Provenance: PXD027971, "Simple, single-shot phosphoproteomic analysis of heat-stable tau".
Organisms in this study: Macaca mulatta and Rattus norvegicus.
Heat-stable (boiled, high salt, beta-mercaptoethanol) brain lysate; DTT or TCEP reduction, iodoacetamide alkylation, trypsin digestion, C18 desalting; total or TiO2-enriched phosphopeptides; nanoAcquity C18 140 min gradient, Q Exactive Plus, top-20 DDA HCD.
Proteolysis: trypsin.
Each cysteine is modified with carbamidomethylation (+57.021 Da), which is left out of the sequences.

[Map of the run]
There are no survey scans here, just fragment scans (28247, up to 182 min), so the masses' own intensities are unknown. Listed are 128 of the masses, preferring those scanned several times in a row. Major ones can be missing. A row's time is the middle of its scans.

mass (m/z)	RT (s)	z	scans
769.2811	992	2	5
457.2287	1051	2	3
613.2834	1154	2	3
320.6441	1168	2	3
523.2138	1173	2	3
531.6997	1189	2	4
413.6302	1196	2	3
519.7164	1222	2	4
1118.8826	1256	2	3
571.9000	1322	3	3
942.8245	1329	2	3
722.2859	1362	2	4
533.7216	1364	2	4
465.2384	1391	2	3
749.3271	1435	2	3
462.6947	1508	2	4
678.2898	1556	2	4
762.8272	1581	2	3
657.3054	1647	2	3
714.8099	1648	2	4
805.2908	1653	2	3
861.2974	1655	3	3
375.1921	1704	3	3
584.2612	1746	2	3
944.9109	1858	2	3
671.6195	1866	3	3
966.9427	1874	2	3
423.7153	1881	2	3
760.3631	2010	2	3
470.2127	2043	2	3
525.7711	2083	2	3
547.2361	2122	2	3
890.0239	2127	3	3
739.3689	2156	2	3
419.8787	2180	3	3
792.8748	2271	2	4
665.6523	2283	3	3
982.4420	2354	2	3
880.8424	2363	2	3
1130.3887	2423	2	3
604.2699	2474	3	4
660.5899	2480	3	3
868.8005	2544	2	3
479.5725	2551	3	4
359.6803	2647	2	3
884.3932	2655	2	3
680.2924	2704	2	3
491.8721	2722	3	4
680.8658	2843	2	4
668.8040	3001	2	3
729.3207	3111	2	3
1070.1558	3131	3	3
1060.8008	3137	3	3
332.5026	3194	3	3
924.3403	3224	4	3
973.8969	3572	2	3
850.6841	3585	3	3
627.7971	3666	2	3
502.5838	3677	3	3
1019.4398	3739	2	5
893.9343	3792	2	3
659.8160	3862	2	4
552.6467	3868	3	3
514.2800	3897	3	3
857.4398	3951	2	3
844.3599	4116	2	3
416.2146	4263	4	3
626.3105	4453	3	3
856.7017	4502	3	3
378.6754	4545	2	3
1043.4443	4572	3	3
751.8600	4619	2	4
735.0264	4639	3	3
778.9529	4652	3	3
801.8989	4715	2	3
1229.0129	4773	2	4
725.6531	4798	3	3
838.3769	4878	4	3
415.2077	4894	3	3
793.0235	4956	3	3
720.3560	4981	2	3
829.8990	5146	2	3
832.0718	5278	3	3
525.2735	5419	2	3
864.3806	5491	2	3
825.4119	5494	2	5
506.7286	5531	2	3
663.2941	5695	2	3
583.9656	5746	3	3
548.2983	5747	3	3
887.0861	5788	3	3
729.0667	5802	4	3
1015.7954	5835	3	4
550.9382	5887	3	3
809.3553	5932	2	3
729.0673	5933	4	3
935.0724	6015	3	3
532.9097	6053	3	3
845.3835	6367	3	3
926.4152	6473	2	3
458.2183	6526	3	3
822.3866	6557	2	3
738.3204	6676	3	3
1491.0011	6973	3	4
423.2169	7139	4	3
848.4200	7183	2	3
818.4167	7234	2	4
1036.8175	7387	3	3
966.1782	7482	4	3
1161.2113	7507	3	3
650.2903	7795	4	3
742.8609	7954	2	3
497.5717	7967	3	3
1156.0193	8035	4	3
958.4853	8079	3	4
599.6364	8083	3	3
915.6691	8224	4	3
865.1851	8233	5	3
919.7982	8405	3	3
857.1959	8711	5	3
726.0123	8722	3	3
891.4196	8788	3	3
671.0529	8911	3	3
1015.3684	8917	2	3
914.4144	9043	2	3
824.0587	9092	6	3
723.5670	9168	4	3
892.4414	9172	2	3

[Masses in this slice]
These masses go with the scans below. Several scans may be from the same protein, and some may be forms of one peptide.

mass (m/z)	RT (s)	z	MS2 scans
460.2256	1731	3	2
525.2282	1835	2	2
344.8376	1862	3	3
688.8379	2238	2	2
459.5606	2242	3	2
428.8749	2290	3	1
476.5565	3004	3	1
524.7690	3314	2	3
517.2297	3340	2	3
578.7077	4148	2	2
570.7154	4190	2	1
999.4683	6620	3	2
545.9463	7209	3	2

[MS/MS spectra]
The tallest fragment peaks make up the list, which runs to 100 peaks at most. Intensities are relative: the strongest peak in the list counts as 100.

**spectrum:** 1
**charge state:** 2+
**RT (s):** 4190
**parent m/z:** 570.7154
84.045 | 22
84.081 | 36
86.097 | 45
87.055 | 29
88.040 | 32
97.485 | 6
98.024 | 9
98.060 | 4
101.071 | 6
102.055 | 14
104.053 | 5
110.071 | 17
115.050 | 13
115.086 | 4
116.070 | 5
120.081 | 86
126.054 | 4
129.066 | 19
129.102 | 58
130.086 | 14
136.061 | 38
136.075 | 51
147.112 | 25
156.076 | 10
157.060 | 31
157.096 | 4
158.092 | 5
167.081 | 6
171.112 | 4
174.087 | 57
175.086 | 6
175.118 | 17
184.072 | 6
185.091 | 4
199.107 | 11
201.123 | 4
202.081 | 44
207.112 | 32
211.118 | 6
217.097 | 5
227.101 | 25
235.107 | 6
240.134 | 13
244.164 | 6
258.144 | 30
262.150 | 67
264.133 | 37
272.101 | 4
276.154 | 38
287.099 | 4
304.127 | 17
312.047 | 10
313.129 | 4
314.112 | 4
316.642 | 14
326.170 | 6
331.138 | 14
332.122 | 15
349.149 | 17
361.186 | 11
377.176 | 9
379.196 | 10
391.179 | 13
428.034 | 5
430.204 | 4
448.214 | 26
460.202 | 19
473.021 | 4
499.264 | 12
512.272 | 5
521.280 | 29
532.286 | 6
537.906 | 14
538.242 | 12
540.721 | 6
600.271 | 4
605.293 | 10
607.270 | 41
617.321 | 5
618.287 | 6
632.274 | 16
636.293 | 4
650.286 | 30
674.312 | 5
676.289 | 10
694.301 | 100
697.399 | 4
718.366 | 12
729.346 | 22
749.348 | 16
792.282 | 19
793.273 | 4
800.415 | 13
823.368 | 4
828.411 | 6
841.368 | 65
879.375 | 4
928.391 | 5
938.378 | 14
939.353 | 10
Assigned peaks: 147.112: y1 +K; 276.154: y2 +E; 391.179: y3 +D; 792.282: y6 +SFS[Phospho]; 939.353: y7 +F; 202.081: b2 +NS; 349.149: b3 +F; 129.102: y1-H2O; 130.086: y1-NH3; 258.144: y2-H2O; 460.202: y4-H3PO4; 607.270: y5-H3PO4; 694.301: y6-H3PO4; 841.368: y7-H3PO4; 928.391: y8-H3PO4; 184.072: b2-H2O; 331.138: b3-H2O; 332.122: b3-NH3; 87.055: a1; 174.087: a2; 84.045: E-H2O immonium; 84.081: K-NH3 immonium; 88.040: D immonium; 102.055: E immonium; 120.081: F immonium
Best candidate: NSFSFS[Phospho]DEK
Assignment confidence: 98%
Also possible: none found
Protein: Regulator of cell cycle (RGCC, F6PM60)

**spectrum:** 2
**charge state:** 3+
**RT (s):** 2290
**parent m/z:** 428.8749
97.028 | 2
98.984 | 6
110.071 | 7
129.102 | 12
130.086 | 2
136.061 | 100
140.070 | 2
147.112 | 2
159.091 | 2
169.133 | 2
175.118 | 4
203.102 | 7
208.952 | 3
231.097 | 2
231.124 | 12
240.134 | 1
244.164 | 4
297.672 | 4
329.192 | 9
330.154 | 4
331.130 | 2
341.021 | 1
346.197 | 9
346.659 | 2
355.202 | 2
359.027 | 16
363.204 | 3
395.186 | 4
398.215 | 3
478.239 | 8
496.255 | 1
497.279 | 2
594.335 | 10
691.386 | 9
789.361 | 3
Assigned peaks: 175.118: y1 +R; 329.192: y3 +PG; 346.659: y6²⁺ +PVS[Phospho]; 789.361: y7 +P; 395.186: y7²⁺; 231.097: b2 +TE; 496.255: b4 +KH; 398.215: y4-H3PO4; 497.279: y5-H3PO4; 594.335: y6-H3PO4; 297.672: y6-H3PO4²⁺; 691.386: y7-H3PO4; 346.197: y7-H3PO4²⁺; 478.239: b4-H2O; 203.102: a2; 110.071: H immonium
Best candidate: TEKHPPVS[Phospho]PGR
Assignment confidence: 99%
Also possible: none found
Protein: Ankyrin 2 (ANK2, F7H4E8)

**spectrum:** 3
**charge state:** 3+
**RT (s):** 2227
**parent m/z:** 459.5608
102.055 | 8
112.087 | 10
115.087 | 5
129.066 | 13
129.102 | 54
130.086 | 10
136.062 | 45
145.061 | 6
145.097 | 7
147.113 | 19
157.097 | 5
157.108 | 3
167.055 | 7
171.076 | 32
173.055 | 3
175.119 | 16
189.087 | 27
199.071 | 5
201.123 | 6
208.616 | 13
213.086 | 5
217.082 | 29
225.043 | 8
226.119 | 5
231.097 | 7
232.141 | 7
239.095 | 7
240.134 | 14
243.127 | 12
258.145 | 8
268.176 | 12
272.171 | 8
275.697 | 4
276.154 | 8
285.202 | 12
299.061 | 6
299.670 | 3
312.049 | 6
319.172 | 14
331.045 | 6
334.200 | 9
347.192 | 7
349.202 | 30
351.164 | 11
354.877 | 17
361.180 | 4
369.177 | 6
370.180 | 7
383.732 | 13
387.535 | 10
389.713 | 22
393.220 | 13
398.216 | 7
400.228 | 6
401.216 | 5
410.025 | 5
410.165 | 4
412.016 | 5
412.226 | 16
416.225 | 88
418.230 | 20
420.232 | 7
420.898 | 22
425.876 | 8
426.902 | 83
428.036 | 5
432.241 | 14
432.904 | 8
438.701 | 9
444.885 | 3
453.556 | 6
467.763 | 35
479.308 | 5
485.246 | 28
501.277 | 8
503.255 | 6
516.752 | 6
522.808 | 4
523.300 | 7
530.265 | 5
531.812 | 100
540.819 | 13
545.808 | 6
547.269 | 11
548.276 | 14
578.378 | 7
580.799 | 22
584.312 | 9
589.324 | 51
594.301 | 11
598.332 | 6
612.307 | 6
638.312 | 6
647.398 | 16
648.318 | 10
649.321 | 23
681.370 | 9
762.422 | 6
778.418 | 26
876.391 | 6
Assigned peaks: 175.119: y1 +R; 232.141: y2 +G; 319.172: y3 +S; 416.225: y4 +P; 208.616: y4²⁺; 876.391: y8; 438.701: y8²⁺; 516.752: y9²⁺ +R; 580.799: y10²⁺ +K; 387.535: y10³⁺; 638.312: y11²⁺ +D; 425.876: y11³⁺; 217.082: b2 +TD; 501.277: b4 +KR; 598.332: b5 +P; 299.670: b5²⁺; 157.108: y1-H2O; 398.216: y4-H2O; 485.246: y5-H3PO4; 243.127: y5-H3PO4²⁺; 584.312: y6-H3PO4; 681.370: y7-H3PO4; 778.418: y8-H3PO4; 389.713: y8-H3PO4²⁺; 467.763: y9-H3PO4²⁺; 531.812: y10-H3PO4²⁺; 589.324: y11-H3PO4²⁺; 199.071: b2-H2O; 432.241: b8-H3PO4²⁺; 189.087: a2; 426.902: precursor-H3PO4³⁺; 453.556: precursor-H2O³⁺; 145.061: internal-SG; 285.202: internal-KR; 400.228: internal-DKR; 479.308: internal-KRPP; 112.087: R-NH3 immonium
Best candidate: TDKRPPVS[Phospho]PSGR
Assignment confidence: 99%
Also possible: none found
Protein: Ankyrin 2 (ANK2, F7H4E8)

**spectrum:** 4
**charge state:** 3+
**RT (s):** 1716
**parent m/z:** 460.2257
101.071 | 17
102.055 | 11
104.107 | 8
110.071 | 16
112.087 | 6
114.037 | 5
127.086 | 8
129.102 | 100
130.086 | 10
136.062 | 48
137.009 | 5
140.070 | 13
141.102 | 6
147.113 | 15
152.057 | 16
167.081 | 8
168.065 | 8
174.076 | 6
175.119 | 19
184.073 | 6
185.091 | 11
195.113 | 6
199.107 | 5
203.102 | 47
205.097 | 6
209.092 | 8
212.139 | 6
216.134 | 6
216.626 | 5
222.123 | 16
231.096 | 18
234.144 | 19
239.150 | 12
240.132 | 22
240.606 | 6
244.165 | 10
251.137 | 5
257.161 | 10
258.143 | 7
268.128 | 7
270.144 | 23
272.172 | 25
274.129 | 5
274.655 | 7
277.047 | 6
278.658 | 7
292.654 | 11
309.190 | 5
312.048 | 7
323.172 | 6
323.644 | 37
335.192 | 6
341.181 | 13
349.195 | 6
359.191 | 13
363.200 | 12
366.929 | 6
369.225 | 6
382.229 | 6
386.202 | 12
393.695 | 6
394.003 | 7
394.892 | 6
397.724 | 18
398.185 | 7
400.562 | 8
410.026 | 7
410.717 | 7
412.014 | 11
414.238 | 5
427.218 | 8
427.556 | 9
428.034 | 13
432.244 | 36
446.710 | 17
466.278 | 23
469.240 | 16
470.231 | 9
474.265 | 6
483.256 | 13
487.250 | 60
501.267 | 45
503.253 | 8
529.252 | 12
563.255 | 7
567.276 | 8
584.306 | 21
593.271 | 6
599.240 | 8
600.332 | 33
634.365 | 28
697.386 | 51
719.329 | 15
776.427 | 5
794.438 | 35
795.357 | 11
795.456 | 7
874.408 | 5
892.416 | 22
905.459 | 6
Assigned peaks: 147.113: y1 +K; 234.144: y2 +S; 335.192: y3 +T; 432.244: y4 +P; 216.626: y4²⁺; 599.240: y5 +S[Phospho]; 795.357: y7 +PV; 398.185: y7²⁺; 892.416: y8 +P; 446.710: y8²⁺; 231.096: b2 +TE; 359.191: b3 +K; 487.250: b4 +Q; 584.306: b5 +P; 292.654: b5²⁺; 341.181: b6²⁺ +P; 129.102: y1-H2O; 130.086: y1-NH3; 216.134: y2-H2O; 414.238: y4-H2O; 501.267: y5-H3PO4; 251.137: y5-H3PO4²⁺; 600.332: y6-H3PO4; 697.386: y7-H3PO4; 349.195: y7-H3PO4²⁺; 794.438: y8-H3PO4; 874.408: y8-H2O; 397.724: y8-H3PO4²⁺; 469.240: b4-H2O; 470.231: b4-NH3; 567.276: b5-NH3; 203.102: a2; 195.113: internal-PP; 199.107: internal-PT; 240.132: internal-EK-H2O; 257.161: internal-KQ; 258.143: internal-EK; 323.172: internal-QPP; 386.202: internal-EKQ; 483.256: internal-EKQP; 101.071: Q immonium; 102.055: E immonium
Best candidate: TEKQPPVS[Phospho]PTSK
Assignment confidence: 99%
Also possible: none found
Protein: Ankyrin 2 (ANK2, F7H4E8)

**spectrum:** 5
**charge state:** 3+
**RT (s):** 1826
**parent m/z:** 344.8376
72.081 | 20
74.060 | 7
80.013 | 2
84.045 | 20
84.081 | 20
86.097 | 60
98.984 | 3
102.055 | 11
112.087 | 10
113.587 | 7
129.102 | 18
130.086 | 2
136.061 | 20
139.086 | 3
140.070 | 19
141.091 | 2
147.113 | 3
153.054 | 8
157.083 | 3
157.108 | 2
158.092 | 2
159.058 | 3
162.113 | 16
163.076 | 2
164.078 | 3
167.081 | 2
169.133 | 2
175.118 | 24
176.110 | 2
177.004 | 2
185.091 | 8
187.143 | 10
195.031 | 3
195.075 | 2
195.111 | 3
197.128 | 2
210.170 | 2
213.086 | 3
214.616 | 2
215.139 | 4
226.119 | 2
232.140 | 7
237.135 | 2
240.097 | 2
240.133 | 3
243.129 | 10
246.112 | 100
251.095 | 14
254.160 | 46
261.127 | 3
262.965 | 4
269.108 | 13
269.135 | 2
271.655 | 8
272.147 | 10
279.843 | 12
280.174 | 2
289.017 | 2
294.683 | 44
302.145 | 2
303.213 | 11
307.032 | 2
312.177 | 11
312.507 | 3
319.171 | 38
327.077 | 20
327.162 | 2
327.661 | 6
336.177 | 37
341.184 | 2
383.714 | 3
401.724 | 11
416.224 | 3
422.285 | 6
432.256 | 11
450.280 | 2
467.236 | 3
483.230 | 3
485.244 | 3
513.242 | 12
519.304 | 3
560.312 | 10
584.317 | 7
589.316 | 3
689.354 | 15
Compared with scan 3, the neutral mass is about 344.17 Da lighter. Shared peaks include that scan's y1, y2, y3 and y4. Moved by the same mass: that scan's b5 to 254.160 (b2 here).
Assigned peaks: 175.118: y1 +R; 232.140: y2 +G; 319.171: y3 +S; 416.224: y4 +P; 254.160: b2 +RP; 176.110: b3²⁺ +P; 450.280: b4 +V; 157.108: y1-H2O; 158.092: y1-NH3; 302.145: y3-NH3; 485.244: y5-H3PO4; 243.129: y5-H3PO4²⁺; 584.317: y6-H3PO4; 341.184: y7-H3PO4²⁺; 237.135: b2-NH3; 519.304: b5-H3PO4; 422.285: a4; 312.177: precursor-H3PO4³⁺; 72.081: V immonium; 112.087: R-NH3 immonium
Best candidate: RPPVS[Phospho]PSGR
Assignment confidence: 95%
Also possible: none found
Protein: Ankyrin 2 (ANK2, F7H4E8)

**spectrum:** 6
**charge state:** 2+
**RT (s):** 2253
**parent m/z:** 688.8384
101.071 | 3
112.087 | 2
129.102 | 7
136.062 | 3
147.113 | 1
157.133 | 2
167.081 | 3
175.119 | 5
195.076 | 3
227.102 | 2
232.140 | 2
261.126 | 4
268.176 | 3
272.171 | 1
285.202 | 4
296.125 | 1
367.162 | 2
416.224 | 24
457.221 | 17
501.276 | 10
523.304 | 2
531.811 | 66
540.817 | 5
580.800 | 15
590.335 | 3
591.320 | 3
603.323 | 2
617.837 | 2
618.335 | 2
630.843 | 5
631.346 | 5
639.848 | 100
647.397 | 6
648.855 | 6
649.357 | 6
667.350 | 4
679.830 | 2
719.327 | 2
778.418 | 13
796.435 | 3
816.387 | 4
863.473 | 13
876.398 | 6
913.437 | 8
Same neutral mass as scan 3, at another charge and at about the same time. Recurring here: that scan's b4, y1, y2, y4, y8 and y10²⁺.
Assigned peaks: 175.119: y1 +R; 232.140: y2 +G; 416.224: y4 +PS; 876.398: y8; 580.800: y10²⁺ +KR; 501.276: b4; 778.418: y8-H3PO4; 531.811: y10-H3PO4²⁺; 863.473: b8-H3PO4; 639.848: precursor-H3PO4²⁺; 679.830: precursor-H2O²⁺; 285.202: internal-KR; 112.087: R-NH3 immonium
Best candidate: TDKRPPVS[Phospho]PSGR
Assignment confidence: 90%
Also possible: none found
Protein: Ankyrin 2 (ANK2, F7H4E8)

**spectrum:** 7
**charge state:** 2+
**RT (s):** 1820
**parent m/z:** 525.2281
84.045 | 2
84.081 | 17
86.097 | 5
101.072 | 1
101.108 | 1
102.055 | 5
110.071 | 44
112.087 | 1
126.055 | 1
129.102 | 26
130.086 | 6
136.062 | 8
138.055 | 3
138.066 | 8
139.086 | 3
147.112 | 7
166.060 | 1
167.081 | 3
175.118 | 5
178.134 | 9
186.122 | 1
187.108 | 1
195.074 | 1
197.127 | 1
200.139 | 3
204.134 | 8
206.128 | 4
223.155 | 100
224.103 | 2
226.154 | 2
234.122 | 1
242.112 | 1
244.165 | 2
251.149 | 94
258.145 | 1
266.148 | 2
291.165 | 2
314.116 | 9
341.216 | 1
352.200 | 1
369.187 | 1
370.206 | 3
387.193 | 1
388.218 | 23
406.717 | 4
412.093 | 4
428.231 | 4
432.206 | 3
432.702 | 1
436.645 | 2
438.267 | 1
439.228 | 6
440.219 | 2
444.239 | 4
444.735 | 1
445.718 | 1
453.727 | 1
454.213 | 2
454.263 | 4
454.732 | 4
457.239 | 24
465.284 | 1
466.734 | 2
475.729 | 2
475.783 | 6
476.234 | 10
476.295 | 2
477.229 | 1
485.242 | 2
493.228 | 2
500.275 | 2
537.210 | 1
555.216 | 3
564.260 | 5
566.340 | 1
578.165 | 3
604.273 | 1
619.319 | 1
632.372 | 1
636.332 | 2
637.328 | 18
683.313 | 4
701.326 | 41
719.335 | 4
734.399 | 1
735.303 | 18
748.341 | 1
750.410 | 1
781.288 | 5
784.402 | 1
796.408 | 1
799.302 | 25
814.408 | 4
Assigned peaks: 147.112: y1 +K; 204.134: y2 +G; 291.165: y3 +S; 388.218: y4 +P; 555.216: y5 +S[Phospho]; 799.302: y7 +PM[Oxidation]; 251.149: b2 +HL; 129.102: y1-H2O; 130.086: y1-NH3; 186.122: y2-H2O; 187.108: y2-NH3; 370.206: y4-H2O; 457.239: y5-H3PO4; 537.210: y5-H2O; 604.273: y6-H3PO4; 701.326: y7-H3PO4; 735.303: y7-CH4SO; 781.288: y7-H2O; 814.408: y8-H3PO4; 477.229: b4-H2O; 564.260: b5-H3PO4; 748.341: b7-H3PO4; 223.155: a2; 476.234: precursor-H3PO4²⁺; 493.228: precursor-CH4SO²⁺; 224.103: internal-PSG-H2O; 242.112: internal-PSG; 412.093: internal-PM[Oxidation]S[Phospho]; 84.081: K-NH3 immonium; 86.097: L/I immonium; 101.108: K immonium; 110.071: H immonium
Best candidate: HLPM[Oxidation]S[Phospho]PSGK
Assignment confidence: 99%
Also possible: none found
Protein: Ankyrin 2 (ANK2, F7H4E8)

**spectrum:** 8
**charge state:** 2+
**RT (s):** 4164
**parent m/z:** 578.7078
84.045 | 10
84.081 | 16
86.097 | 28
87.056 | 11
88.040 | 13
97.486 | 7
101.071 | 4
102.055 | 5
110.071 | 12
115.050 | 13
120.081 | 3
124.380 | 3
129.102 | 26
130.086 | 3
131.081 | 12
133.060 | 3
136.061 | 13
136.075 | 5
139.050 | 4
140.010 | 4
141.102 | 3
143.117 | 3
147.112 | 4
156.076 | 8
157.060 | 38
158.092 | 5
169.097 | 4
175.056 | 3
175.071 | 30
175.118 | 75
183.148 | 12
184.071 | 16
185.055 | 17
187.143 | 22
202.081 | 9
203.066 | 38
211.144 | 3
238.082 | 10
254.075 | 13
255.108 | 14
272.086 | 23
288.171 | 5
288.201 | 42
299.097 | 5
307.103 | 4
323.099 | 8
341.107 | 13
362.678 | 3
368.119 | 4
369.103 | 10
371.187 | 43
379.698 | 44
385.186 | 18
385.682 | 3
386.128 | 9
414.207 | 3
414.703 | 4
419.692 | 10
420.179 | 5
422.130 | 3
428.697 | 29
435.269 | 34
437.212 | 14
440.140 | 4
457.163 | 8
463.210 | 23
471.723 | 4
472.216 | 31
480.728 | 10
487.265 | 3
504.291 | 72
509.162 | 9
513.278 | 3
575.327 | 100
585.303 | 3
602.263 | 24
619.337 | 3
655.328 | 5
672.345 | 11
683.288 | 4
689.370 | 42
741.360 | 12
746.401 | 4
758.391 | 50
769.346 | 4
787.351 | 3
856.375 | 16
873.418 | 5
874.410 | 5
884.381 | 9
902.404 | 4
Assigned peaks: 175.118: y1 +R; 288.201: y2 +L; 435.269: y3 +F; 602.263: y4 +S[Phospho]; 787.351: y6 +NA; 203.066: b2 +SD; 158.092: y1-NH3; 504.291: y4-H3PO4; 575.327: y5-H3PO4; 288.171: y5-H3PO4²⁺; 689.370: y6-H3PO4; 856.375: y7-H3PO4; 185.055: b2-H2O; 272.086: b3-H3PO4; 386.128: b4-H3PO4; 457.163: b5-H3PO4; 175.071: a2; 86.097: L/I immonium; 87.056: N immonium; 88.040: D immonium; 120.081: F immonium
Best candidate: SDS[Phospho]NAS[Phospho]FLR
Assignment confidence: 95%
Also possible: none found
Protein: Ankyrin 2 (ANK2, F7H4E8)

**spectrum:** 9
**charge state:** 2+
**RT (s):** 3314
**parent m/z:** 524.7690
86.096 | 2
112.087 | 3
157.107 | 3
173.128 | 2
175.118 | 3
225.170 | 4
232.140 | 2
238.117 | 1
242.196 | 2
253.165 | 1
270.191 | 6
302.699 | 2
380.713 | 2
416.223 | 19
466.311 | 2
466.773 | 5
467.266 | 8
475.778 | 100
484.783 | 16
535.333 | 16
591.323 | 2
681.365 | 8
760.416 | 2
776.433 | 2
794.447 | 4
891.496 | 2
Assigned peaks: 175.118: y1 +R; 232.140: y2 +G; 416.223: y4 +PS; 270.191: b2 +RL; 466.311: b4 +PV; 157.107: y1-H2O; 681.365: y7-H3PO4; 794.447: y8-H3PO4; 253.165: b2-NH3; 535.333: b5-H3PO4; 776.433: b8-H3PO4; 242.196: a2; 475.778: precursor-H3PO4²⁺; 86.096: L/I immonium; 112.087: R-NH3 immonium
Best candidate: RLPVS[Phospho]PSGR
Assignment confidence: 99%
Also possible: none found
Protein: Ankyrin 2 (ANK2, F7H4E8)

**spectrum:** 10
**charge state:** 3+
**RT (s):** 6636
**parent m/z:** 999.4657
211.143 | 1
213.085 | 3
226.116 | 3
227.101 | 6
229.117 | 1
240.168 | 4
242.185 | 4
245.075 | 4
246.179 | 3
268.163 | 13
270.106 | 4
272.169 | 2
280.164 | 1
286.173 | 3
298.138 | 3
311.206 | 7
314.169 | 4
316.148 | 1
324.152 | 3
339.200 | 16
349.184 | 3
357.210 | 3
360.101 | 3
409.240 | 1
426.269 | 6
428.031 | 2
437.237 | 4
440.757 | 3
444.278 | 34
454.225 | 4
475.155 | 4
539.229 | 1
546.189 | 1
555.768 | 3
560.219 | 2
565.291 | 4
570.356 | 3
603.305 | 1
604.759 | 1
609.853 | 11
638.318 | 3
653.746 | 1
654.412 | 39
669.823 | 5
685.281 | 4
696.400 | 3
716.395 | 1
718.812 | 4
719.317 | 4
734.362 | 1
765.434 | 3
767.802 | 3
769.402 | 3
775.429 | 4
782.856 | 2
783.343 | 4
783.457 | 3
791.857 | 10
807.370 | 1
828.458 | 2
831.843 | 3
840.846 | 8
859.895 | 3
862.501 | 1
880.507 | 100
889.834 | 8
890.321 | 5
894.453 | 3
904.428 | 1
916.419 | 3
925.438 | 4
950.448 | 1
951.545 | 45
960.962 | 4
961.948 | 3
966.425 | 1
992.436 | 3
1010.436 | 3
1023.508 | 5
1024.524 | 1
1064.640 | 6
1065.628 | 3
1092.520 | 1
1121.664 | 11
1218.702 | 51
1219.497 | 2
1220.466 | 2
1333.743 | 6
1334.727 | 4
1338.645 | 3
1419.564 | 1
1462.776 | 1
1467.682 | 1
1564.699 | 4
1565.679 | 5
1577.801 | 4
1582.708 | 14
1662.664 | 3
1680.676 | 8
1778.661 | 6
Assigned peaks: 246.179: y2 +VK; 444.278: y4 +PT; 654.412: y6 +PL; 783.457: y7 +E; 880.507: y8 +P; 440.757: y8²⁺; 951.545: y9 +A; 1218.702: y12 +PGL; 609.853: y12²⁺; 1462.776: y14 +ED; 1577.801: y15 +D; 314.169: b3 +AEL; 570.356: b5 +KK; 653.746: b11²⁺; 1419.564: b12 +L; 767.802: b13²⁺ +D; 1778.661: b15 +ED; 889.834: b15²⁺; 426.269: y4-H2O; 862.501: y8-H2O; 696.400: b7-H3PO4; 992.436: b9-H2O; 604.759: b11-H3PO4²⁺; 718.812: b13-H3PO4²⁺; 1680.676: b15-H3PO4; 840.846: b15-H3PO4²⁺; 286.173: a3; 211.143: internal-PL; 213.085: internal-DP; 227.101: internal-PE; 229.117: internal-LD; 242.185: internal-LK; 245.075: internal-DE; 268.163: internal-PGL; 270.106: internal-DPG; 298.138: internal-APE; 324.152: internal-PEP; 339.200: internal-PGLA; 360.101: internal-DED; 409.240: internal-PLPT; 437.237: internal-PEPL; 565.291: internal-PGLAPE; 719.317: b13-H3PO4²⁺ iso1
Best candidate: AELKKGS[Phospho]SEES[Phospho]LDEDPGLAPEPLPTVK
Assignment confidence: 50%
Also possible: AELKKGS[Phospho]S[Phospho]EESLDEDPGLAPEPLPTVK (35%); AELKKGSS[Phospho]EES[Phospho]LDEDPGLAPEPLPTVK (15%)
Protein: Ankyrin 2 (ANK2, F7H4E8)

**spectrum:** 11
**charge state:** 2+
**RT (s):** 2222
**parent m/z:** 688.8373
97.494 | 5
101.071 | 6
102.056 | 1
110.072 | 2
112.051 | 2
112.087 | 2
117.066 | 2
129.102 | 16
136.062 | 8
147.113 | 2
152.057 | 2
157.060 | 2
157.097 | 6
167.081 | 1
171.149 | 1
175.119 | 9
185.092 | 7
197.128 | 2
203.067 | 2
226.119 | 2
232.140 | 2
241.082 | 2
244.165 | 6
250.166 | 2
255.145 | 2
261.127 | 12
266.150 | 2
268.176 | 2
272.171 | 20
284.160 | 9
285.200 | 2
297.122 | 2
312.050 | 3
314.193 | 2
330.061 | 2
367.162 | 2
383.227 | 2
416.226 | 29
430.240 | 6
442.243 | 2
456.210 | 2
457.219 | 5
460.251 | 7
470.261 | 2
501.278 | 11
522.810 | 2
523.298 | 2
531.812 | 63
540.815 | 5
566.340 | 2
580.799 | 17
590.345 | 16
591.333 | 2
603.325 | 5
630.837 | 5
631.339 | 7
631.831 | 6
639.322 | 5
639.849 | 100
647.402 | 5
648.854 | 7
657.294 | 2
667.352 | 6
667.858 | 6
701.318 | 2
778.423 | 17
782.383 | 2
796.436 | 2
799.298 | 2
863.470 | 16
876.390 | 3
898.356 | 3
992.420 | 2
Same neutral mass as scan 3, at another charge and at about the same time. The peaks in common include scan 3's b4, y1, y2, y4, y8 and y10²⁺.
Assigned peaks: 175.119: y1 +R; 232.140: y2 +G; 416.226: y4 +PS; 876.390: y8; 580.799: y10²⁺ +KR; 501.278: b4; 778.423: y8-H3PO4; 531.812: y10-H3PO4²⁺; 863.470: b8-H3PO4; 639.849: precursor-H3PO4²⁺; 157.097: internal-PS-CO; 167.081: internal-PS-H2O; 185.092: internal-PS; 197.128: internal-PV; 112.087: R-NH3 immonium
Best candidate: TDKRPPVS[Phospho]PSGR
Assignment confidence: 90%
Also possible: none found
Protein: Ankyrin 2 (ANK2, F7H4E8)

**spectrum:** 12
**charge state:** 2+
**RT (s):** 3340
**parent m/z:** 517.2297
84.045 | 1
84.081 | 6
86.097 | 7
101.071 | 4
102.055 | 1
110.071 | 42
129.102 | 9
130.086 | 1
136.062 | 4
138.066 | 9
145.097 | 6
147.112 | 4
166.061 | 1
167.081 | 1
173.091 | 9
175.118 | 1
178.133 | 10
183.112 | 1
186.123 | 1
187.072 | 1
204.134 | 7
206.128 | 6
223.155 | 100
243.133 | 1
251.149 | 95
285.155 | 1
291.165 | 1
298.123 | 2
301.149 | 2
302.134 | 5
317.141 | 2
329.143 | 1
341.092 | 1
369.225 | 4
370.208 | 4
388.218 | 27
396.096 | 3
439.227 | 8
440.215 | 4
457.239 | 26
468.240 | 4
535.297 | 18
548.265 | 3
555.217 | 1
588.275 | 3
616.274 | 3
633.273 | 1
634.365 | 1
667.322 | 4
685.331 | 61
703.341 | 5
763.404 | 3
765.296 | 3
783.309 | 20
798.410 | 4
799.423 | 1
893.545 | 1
Against scan 7, this peptide measures about 16.00 Da lighter. Shared peaks include that scan's b2, y1, y2, y3, y4 and y5. Moved by the same mass: scan 7's y7 to 783.309.
Assigned peaks: 147.112: y1 +K; 204.134: y2 +G; 291.165: y3 +S; 388.218: y4 +P; 555.217: y5 +S[Phospho]; 783.309: y7 +PM; 251.149: b2 +HL; 129.102: y1-H2O; 130.086: y1-NH3; 186.123: y2-H2O; 370.208: y4-H2O; 457.239: y5-H3PO4; 588.275: y6-H3PO4; 685.331: y7-H3PO4; 765.296: y7-H2O; 798.410: y8-H3PO4; 548.265: b5-H3PO4; 223.155: a2; 468.240: precursor-H3PO4²⁺; 396.096: internal-PMS[Phospho]; 84.081: K-NH3 immonium; 86.097: L/I immonium; 110.071: H immonium
Best candidate: HLPMS[Phospho]PSGK
Assignment confidence: 99%
Also possible: none found
Protein: Ankyrin 2 (ANK2, F7H4E8)

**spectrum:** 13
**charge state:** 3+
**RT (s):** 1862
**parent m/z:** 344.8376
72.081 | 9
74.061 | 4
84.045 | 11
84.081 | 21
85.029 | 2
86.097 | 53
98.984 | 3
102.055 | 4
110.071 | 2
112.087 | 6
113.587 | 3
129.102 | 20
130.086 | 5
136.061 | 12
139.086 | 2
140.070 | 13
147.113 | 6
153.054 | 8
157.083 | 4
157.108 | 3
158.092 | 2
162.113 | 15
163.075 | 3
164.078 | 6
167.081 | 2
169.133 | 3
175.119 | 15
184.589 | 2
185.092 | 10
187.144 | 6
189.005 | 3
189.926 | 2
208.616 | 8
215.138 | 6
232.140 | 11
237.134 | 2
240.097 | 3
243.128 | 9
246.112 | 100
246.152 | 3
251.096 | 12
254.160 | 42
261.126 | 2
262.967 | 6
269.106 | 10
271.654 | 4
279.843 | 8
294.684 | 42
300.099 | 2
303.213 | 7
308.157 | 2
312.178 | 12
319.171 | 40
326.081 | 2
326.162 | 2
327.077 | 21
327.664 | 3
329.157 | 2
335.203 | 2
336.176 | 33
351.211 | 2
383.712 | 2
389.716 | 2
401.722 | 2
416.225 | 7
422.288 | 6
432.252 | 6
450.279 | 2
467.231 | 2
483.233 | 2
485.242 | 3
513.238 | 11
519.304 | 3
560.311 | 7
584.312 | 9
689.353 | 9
Same precursor as scan 5. The peaks in common include scan 5's b2, b4, y1, y2, y3 and y4.
Assigned peaks: 175.119: y1 +R; 232.140: y2 +G; 319.171: y3 +S; 416.225: y4 +P; 208.616: y4²⁺; 254.160: b2 +RP; 351.211: b3 +P; 450.279: b4 +V; 157.108: y1-H2O; 158.092: y1-NH3; 485.242: y5-H3PO4; 243.128: y5-H3PO4²⁺; 584.312: y6-H3PO4; 389.716: y8-H3PO4²⁺; 237.134: b2-NH3; 519.304: b5-H3PO4; 422.288: a4; 312.178: precursor-H3PO4³⁺; 72.081: V immonium; 112.087: R-NH3 immonium
Best candidate: RPPVS[Phospho]PSGR
Assignment confidence: 99%
Also possible: none found
Protein: Ankyrin 2 (ANK2, F7H4E8)

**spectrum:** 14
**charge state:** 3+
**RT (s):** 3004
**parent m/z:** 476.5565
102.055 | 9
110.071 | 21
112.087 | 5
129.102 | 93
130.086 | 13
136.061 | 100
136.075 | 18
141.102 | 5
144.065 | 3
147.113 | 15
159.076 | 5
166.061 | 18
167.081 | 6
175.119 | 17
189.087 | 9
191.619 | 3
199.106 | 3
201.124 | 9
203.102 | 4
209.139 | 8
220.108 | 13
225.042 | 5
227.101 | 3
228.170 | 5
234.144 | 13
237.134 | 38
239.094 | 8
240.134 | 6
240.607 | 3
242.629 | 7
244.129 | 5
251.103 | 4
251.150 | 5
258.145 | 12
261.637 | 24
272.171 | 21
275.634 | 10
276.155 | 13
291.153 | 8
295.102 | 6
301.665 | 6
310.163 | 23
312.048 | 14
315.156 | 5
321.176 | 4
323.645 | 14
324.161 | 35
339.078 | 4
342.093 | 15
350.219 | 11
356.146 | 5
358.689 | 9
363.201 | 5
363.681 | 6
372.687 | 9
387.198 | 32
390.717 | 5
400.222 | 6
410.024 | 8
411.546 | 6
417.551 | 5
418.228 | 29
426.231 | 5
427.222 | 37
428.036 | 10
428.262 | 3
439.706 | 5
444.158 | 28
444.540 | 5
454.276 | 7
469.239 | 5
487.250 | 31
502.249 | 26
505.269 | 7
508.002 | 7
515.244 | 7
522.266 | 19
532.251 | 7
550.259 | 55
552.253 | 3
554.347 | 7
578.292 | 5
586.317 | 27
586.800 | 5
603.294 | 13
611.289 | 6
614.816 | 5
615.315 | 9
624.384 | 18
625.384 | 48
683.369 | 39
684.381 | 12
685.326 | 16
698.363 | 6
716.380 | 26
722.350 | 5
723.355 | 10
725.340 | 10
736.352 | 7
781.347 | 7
Assigned peaks: 147.113: y1 +K; 234.144: y2 +S; 321.176: y3 +S; 418.228: y4 +P; 781.347: y7 +PVS[Phospho]; 439.706: y8²⁺ +P; 387.198: b3 +TER; 550.259: b4 +Y; 275.634: b4²⁺; 324.161: b5²⁺ +P; 372.687: b6²⁺ +P; 129.102: y1-H2O; 130.086: y1-NH3; 400.222: y4-H2O; 487.250: y5-H3PO4; 244.129: y5-H3PO4²⁺; 586.317: y6-H3PO4; 683.369: y7-H3PO4; 390.717: y8-H3PO4²⁺; 614.816: y11-H3PO4²⁺; 532.251: b4-H2O; 315.156: b5-H2O²⁺; 363.681: b6-H2O²⁺; 203.102: a2; 522.266: a4; 102.055: E immonium; 112.087: R-NH3 immonium; 136.075: Y immonium
Best candidate: TERYPPVS[Phospho]PSSK
Assignment confidence: 99%
Also possible: none found
Protein: Ankyrin 2 (ANK2, F7H4E8)

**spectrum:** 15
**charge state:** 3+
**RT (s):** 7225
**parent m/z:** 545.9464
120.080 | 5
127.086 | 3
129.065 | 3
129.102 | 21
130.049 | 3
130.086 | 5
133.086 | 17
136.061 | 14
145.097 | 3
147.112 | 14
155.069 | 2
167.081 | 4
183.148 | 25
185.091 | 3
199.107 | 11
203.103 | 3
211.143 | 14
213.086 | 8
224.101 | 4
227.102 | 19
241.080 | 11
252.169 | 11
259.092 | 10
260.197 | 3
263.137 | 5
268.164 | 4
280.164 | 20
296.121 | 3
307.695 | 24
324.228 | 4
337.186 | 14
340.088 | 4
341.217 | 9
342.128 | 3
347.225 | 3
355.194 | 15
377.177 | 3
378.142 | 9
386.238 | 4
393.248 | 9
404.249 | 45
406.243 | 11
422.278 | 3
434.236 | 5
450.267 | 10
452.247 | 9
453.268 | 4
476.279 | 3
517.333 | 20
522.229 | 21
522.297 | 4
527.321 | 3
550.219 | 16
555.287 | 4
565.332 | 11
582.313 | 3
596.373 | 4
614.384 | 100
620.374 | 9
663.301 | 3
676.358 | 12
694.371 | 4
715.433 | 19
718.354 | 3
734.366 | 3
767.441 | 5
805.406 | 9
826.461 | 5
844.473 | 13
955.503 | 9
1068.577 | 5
Assigned peaks: 147.112: y1 +K; 260.197: y2 +I; 347.225: y3 +S; 404.249: y4 +G; 517.333: y5 +I; 614.384: y6 +P; 307.695: y6²⁺; 715.433: y7 +T; 844.473: y8 +E; 340.088: b3 +ATS[Phospho]; 550.219: b5 +PL; 663.301: b6 +I; 129.102: y1-H2O; 130.086: y1-NH3; 386.238: y4-H2O; 596.373: y6-H2O; 826.461: y8-H2O; 955.503: y9-H2O; 1068.577: y10-H2O; 452.247: b5-H3PO4; 565.332: b6-H3PO4; 694.371: b7-H3PO4; 145.097: a2; 522.229: a5; 183.148: internal-PL-CO; 199.107: internal-TP; 211.143: internal-PL; 241.080: internal-EE-H2O; 259.092: internal-EE; 268.164: internal-PIG; 324.228: internal-PLI; 355.194: internal-PIGS; 378.142: internal-S[Phospho]PL; 453.268: internal-PLIE; 582.313: internal-PLIEE
Best candidate: ATS[Phospho]PLIEETPIGSIK
Assignment confidence: 80%
Also possible: AT[Phospho]SPLIEETPIGSIK (20%)
Protein: Ankyrin 2 (ANK2, F7H4E8)

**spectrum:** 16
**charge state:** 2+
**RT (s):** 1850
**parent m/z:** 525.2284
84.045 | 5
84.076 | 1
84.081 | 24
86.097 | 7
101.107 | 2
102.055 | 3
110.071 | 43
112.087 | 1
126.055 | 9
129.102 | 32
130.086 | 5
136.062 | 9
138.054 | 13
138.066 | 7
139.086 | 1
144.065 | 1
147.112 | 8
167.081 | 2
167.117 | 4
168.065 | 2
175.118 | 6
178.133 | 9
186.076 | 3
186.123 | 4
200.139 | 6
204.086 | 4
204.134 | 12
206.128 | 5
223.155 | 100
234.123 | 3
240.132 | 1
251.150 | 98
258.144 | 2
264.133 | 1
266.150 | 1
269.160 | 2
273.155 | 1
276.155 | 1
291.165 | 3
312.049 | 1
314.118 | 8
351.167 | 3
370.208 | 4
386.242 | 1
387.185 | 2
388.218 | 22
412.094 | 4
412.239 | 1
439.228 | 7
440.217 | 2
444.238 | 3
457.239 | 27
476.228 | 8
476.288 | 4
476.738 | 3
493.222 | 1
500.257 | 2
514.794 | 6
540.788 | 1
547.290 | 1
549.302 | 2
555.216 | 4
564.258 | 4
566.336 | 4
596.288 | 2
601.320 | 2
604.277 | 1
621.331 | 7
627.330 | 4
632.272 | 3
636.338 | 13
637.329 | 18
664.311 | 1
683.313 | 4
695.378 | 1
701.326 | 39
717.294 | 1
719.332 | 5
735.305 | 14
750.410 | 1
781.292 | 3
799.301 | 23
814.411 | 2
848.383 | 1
The same precursor as scan 7. Shared peaks include that scan's b2, y1, y2, y3, y4, y5 and y7.
Assigned peaks: 147.112: y1 +K; 204.134: y2 +G; 291.165: y3 +S; 388.218: y4 +P; 555.216: y5 +S[Phospho]; 799.301: y7 +PM[Oxidation]; 251.150: b2 +HL; 129.102: y1-H2O; 130.086: y1-NH3; 186.123: y2-H2O; 273.155: y3-H2O; 370.208: y4-H2O; 457.239: y5-H3PO4; 604.277: y6-H3PO4; 701.326: y7-H3PO4; 735.305: y7-CH4SO; 781.292: y7-H2O; 351.167: y7-H3PO4²⁺; 814.411: y8-H3PO4; 848.383: y8-CH4SO; 564.258: b5-H3PO4; 223.155: a2; 412.094: internal-PM[Oxidation]S[Phospho]; 84.081: K-NH3 immonium; 86.097: L/I immonium; 101.107: K immonium; 110.071: H immonium
Best candidate: HLPM[Oxidation]S[Phospho]PSGK
Assignment confidence: 99%
Also possible: none found
Protein: Ankyrin 2 (ANK2, F7H4E8)

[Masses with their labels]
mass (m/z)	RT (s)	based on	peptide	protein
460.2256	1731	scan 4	TEKQPPVS[Phospho]PTSK	ANK2
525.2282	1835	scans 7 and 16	HLPM[Oxidation]S[Phospho]PSGK	ANK2
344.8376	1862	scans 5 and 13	RPPVS[Phospho]PSGR	ANK2
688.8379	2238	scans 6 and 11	TDKRPPVS[Phospho]PSGR	ANK2
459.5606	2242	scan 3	TDKRPPVS[Phospho]PSGR	ANK2
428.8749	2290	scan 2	TEKHPPVS[Phospho]PGR	ANK2
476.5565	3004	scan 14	TERYPPVS[Phospho]PSSK	ANK2
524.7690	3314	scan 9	RLPVS[Phospho]PSGR	ANK2
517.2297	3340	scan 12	HLPMS[Phospho]PSGK	ANK2
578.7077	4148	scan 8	SDS[Phospho]NAS[Phospho]FLR	ANK2
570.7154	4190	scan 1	NSFSFS[Phospho]DEK	RGCC
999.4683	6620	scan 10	AELKKGS[Phospho]SEES[Phospho]LDEDPGLAPEPLPTVK (site uncertain)	ANK2
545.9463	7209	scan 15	ATS[Phospho]PLIEETPIGSIK (site uncertain)	ANK2

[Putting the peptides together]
- Scans 2, 3, 4, 5, 6, 7, 8, 9, 10, 11, 12, 13, 14, 15 and 16: 10 peptides of Ankyrin 2 (ANK2, F7H4E8). These scans cover residues 44-52, 1722-1763, 1835-1846, 1906-1928, 1932-1940 and 1956-1976 of its 4045 residues.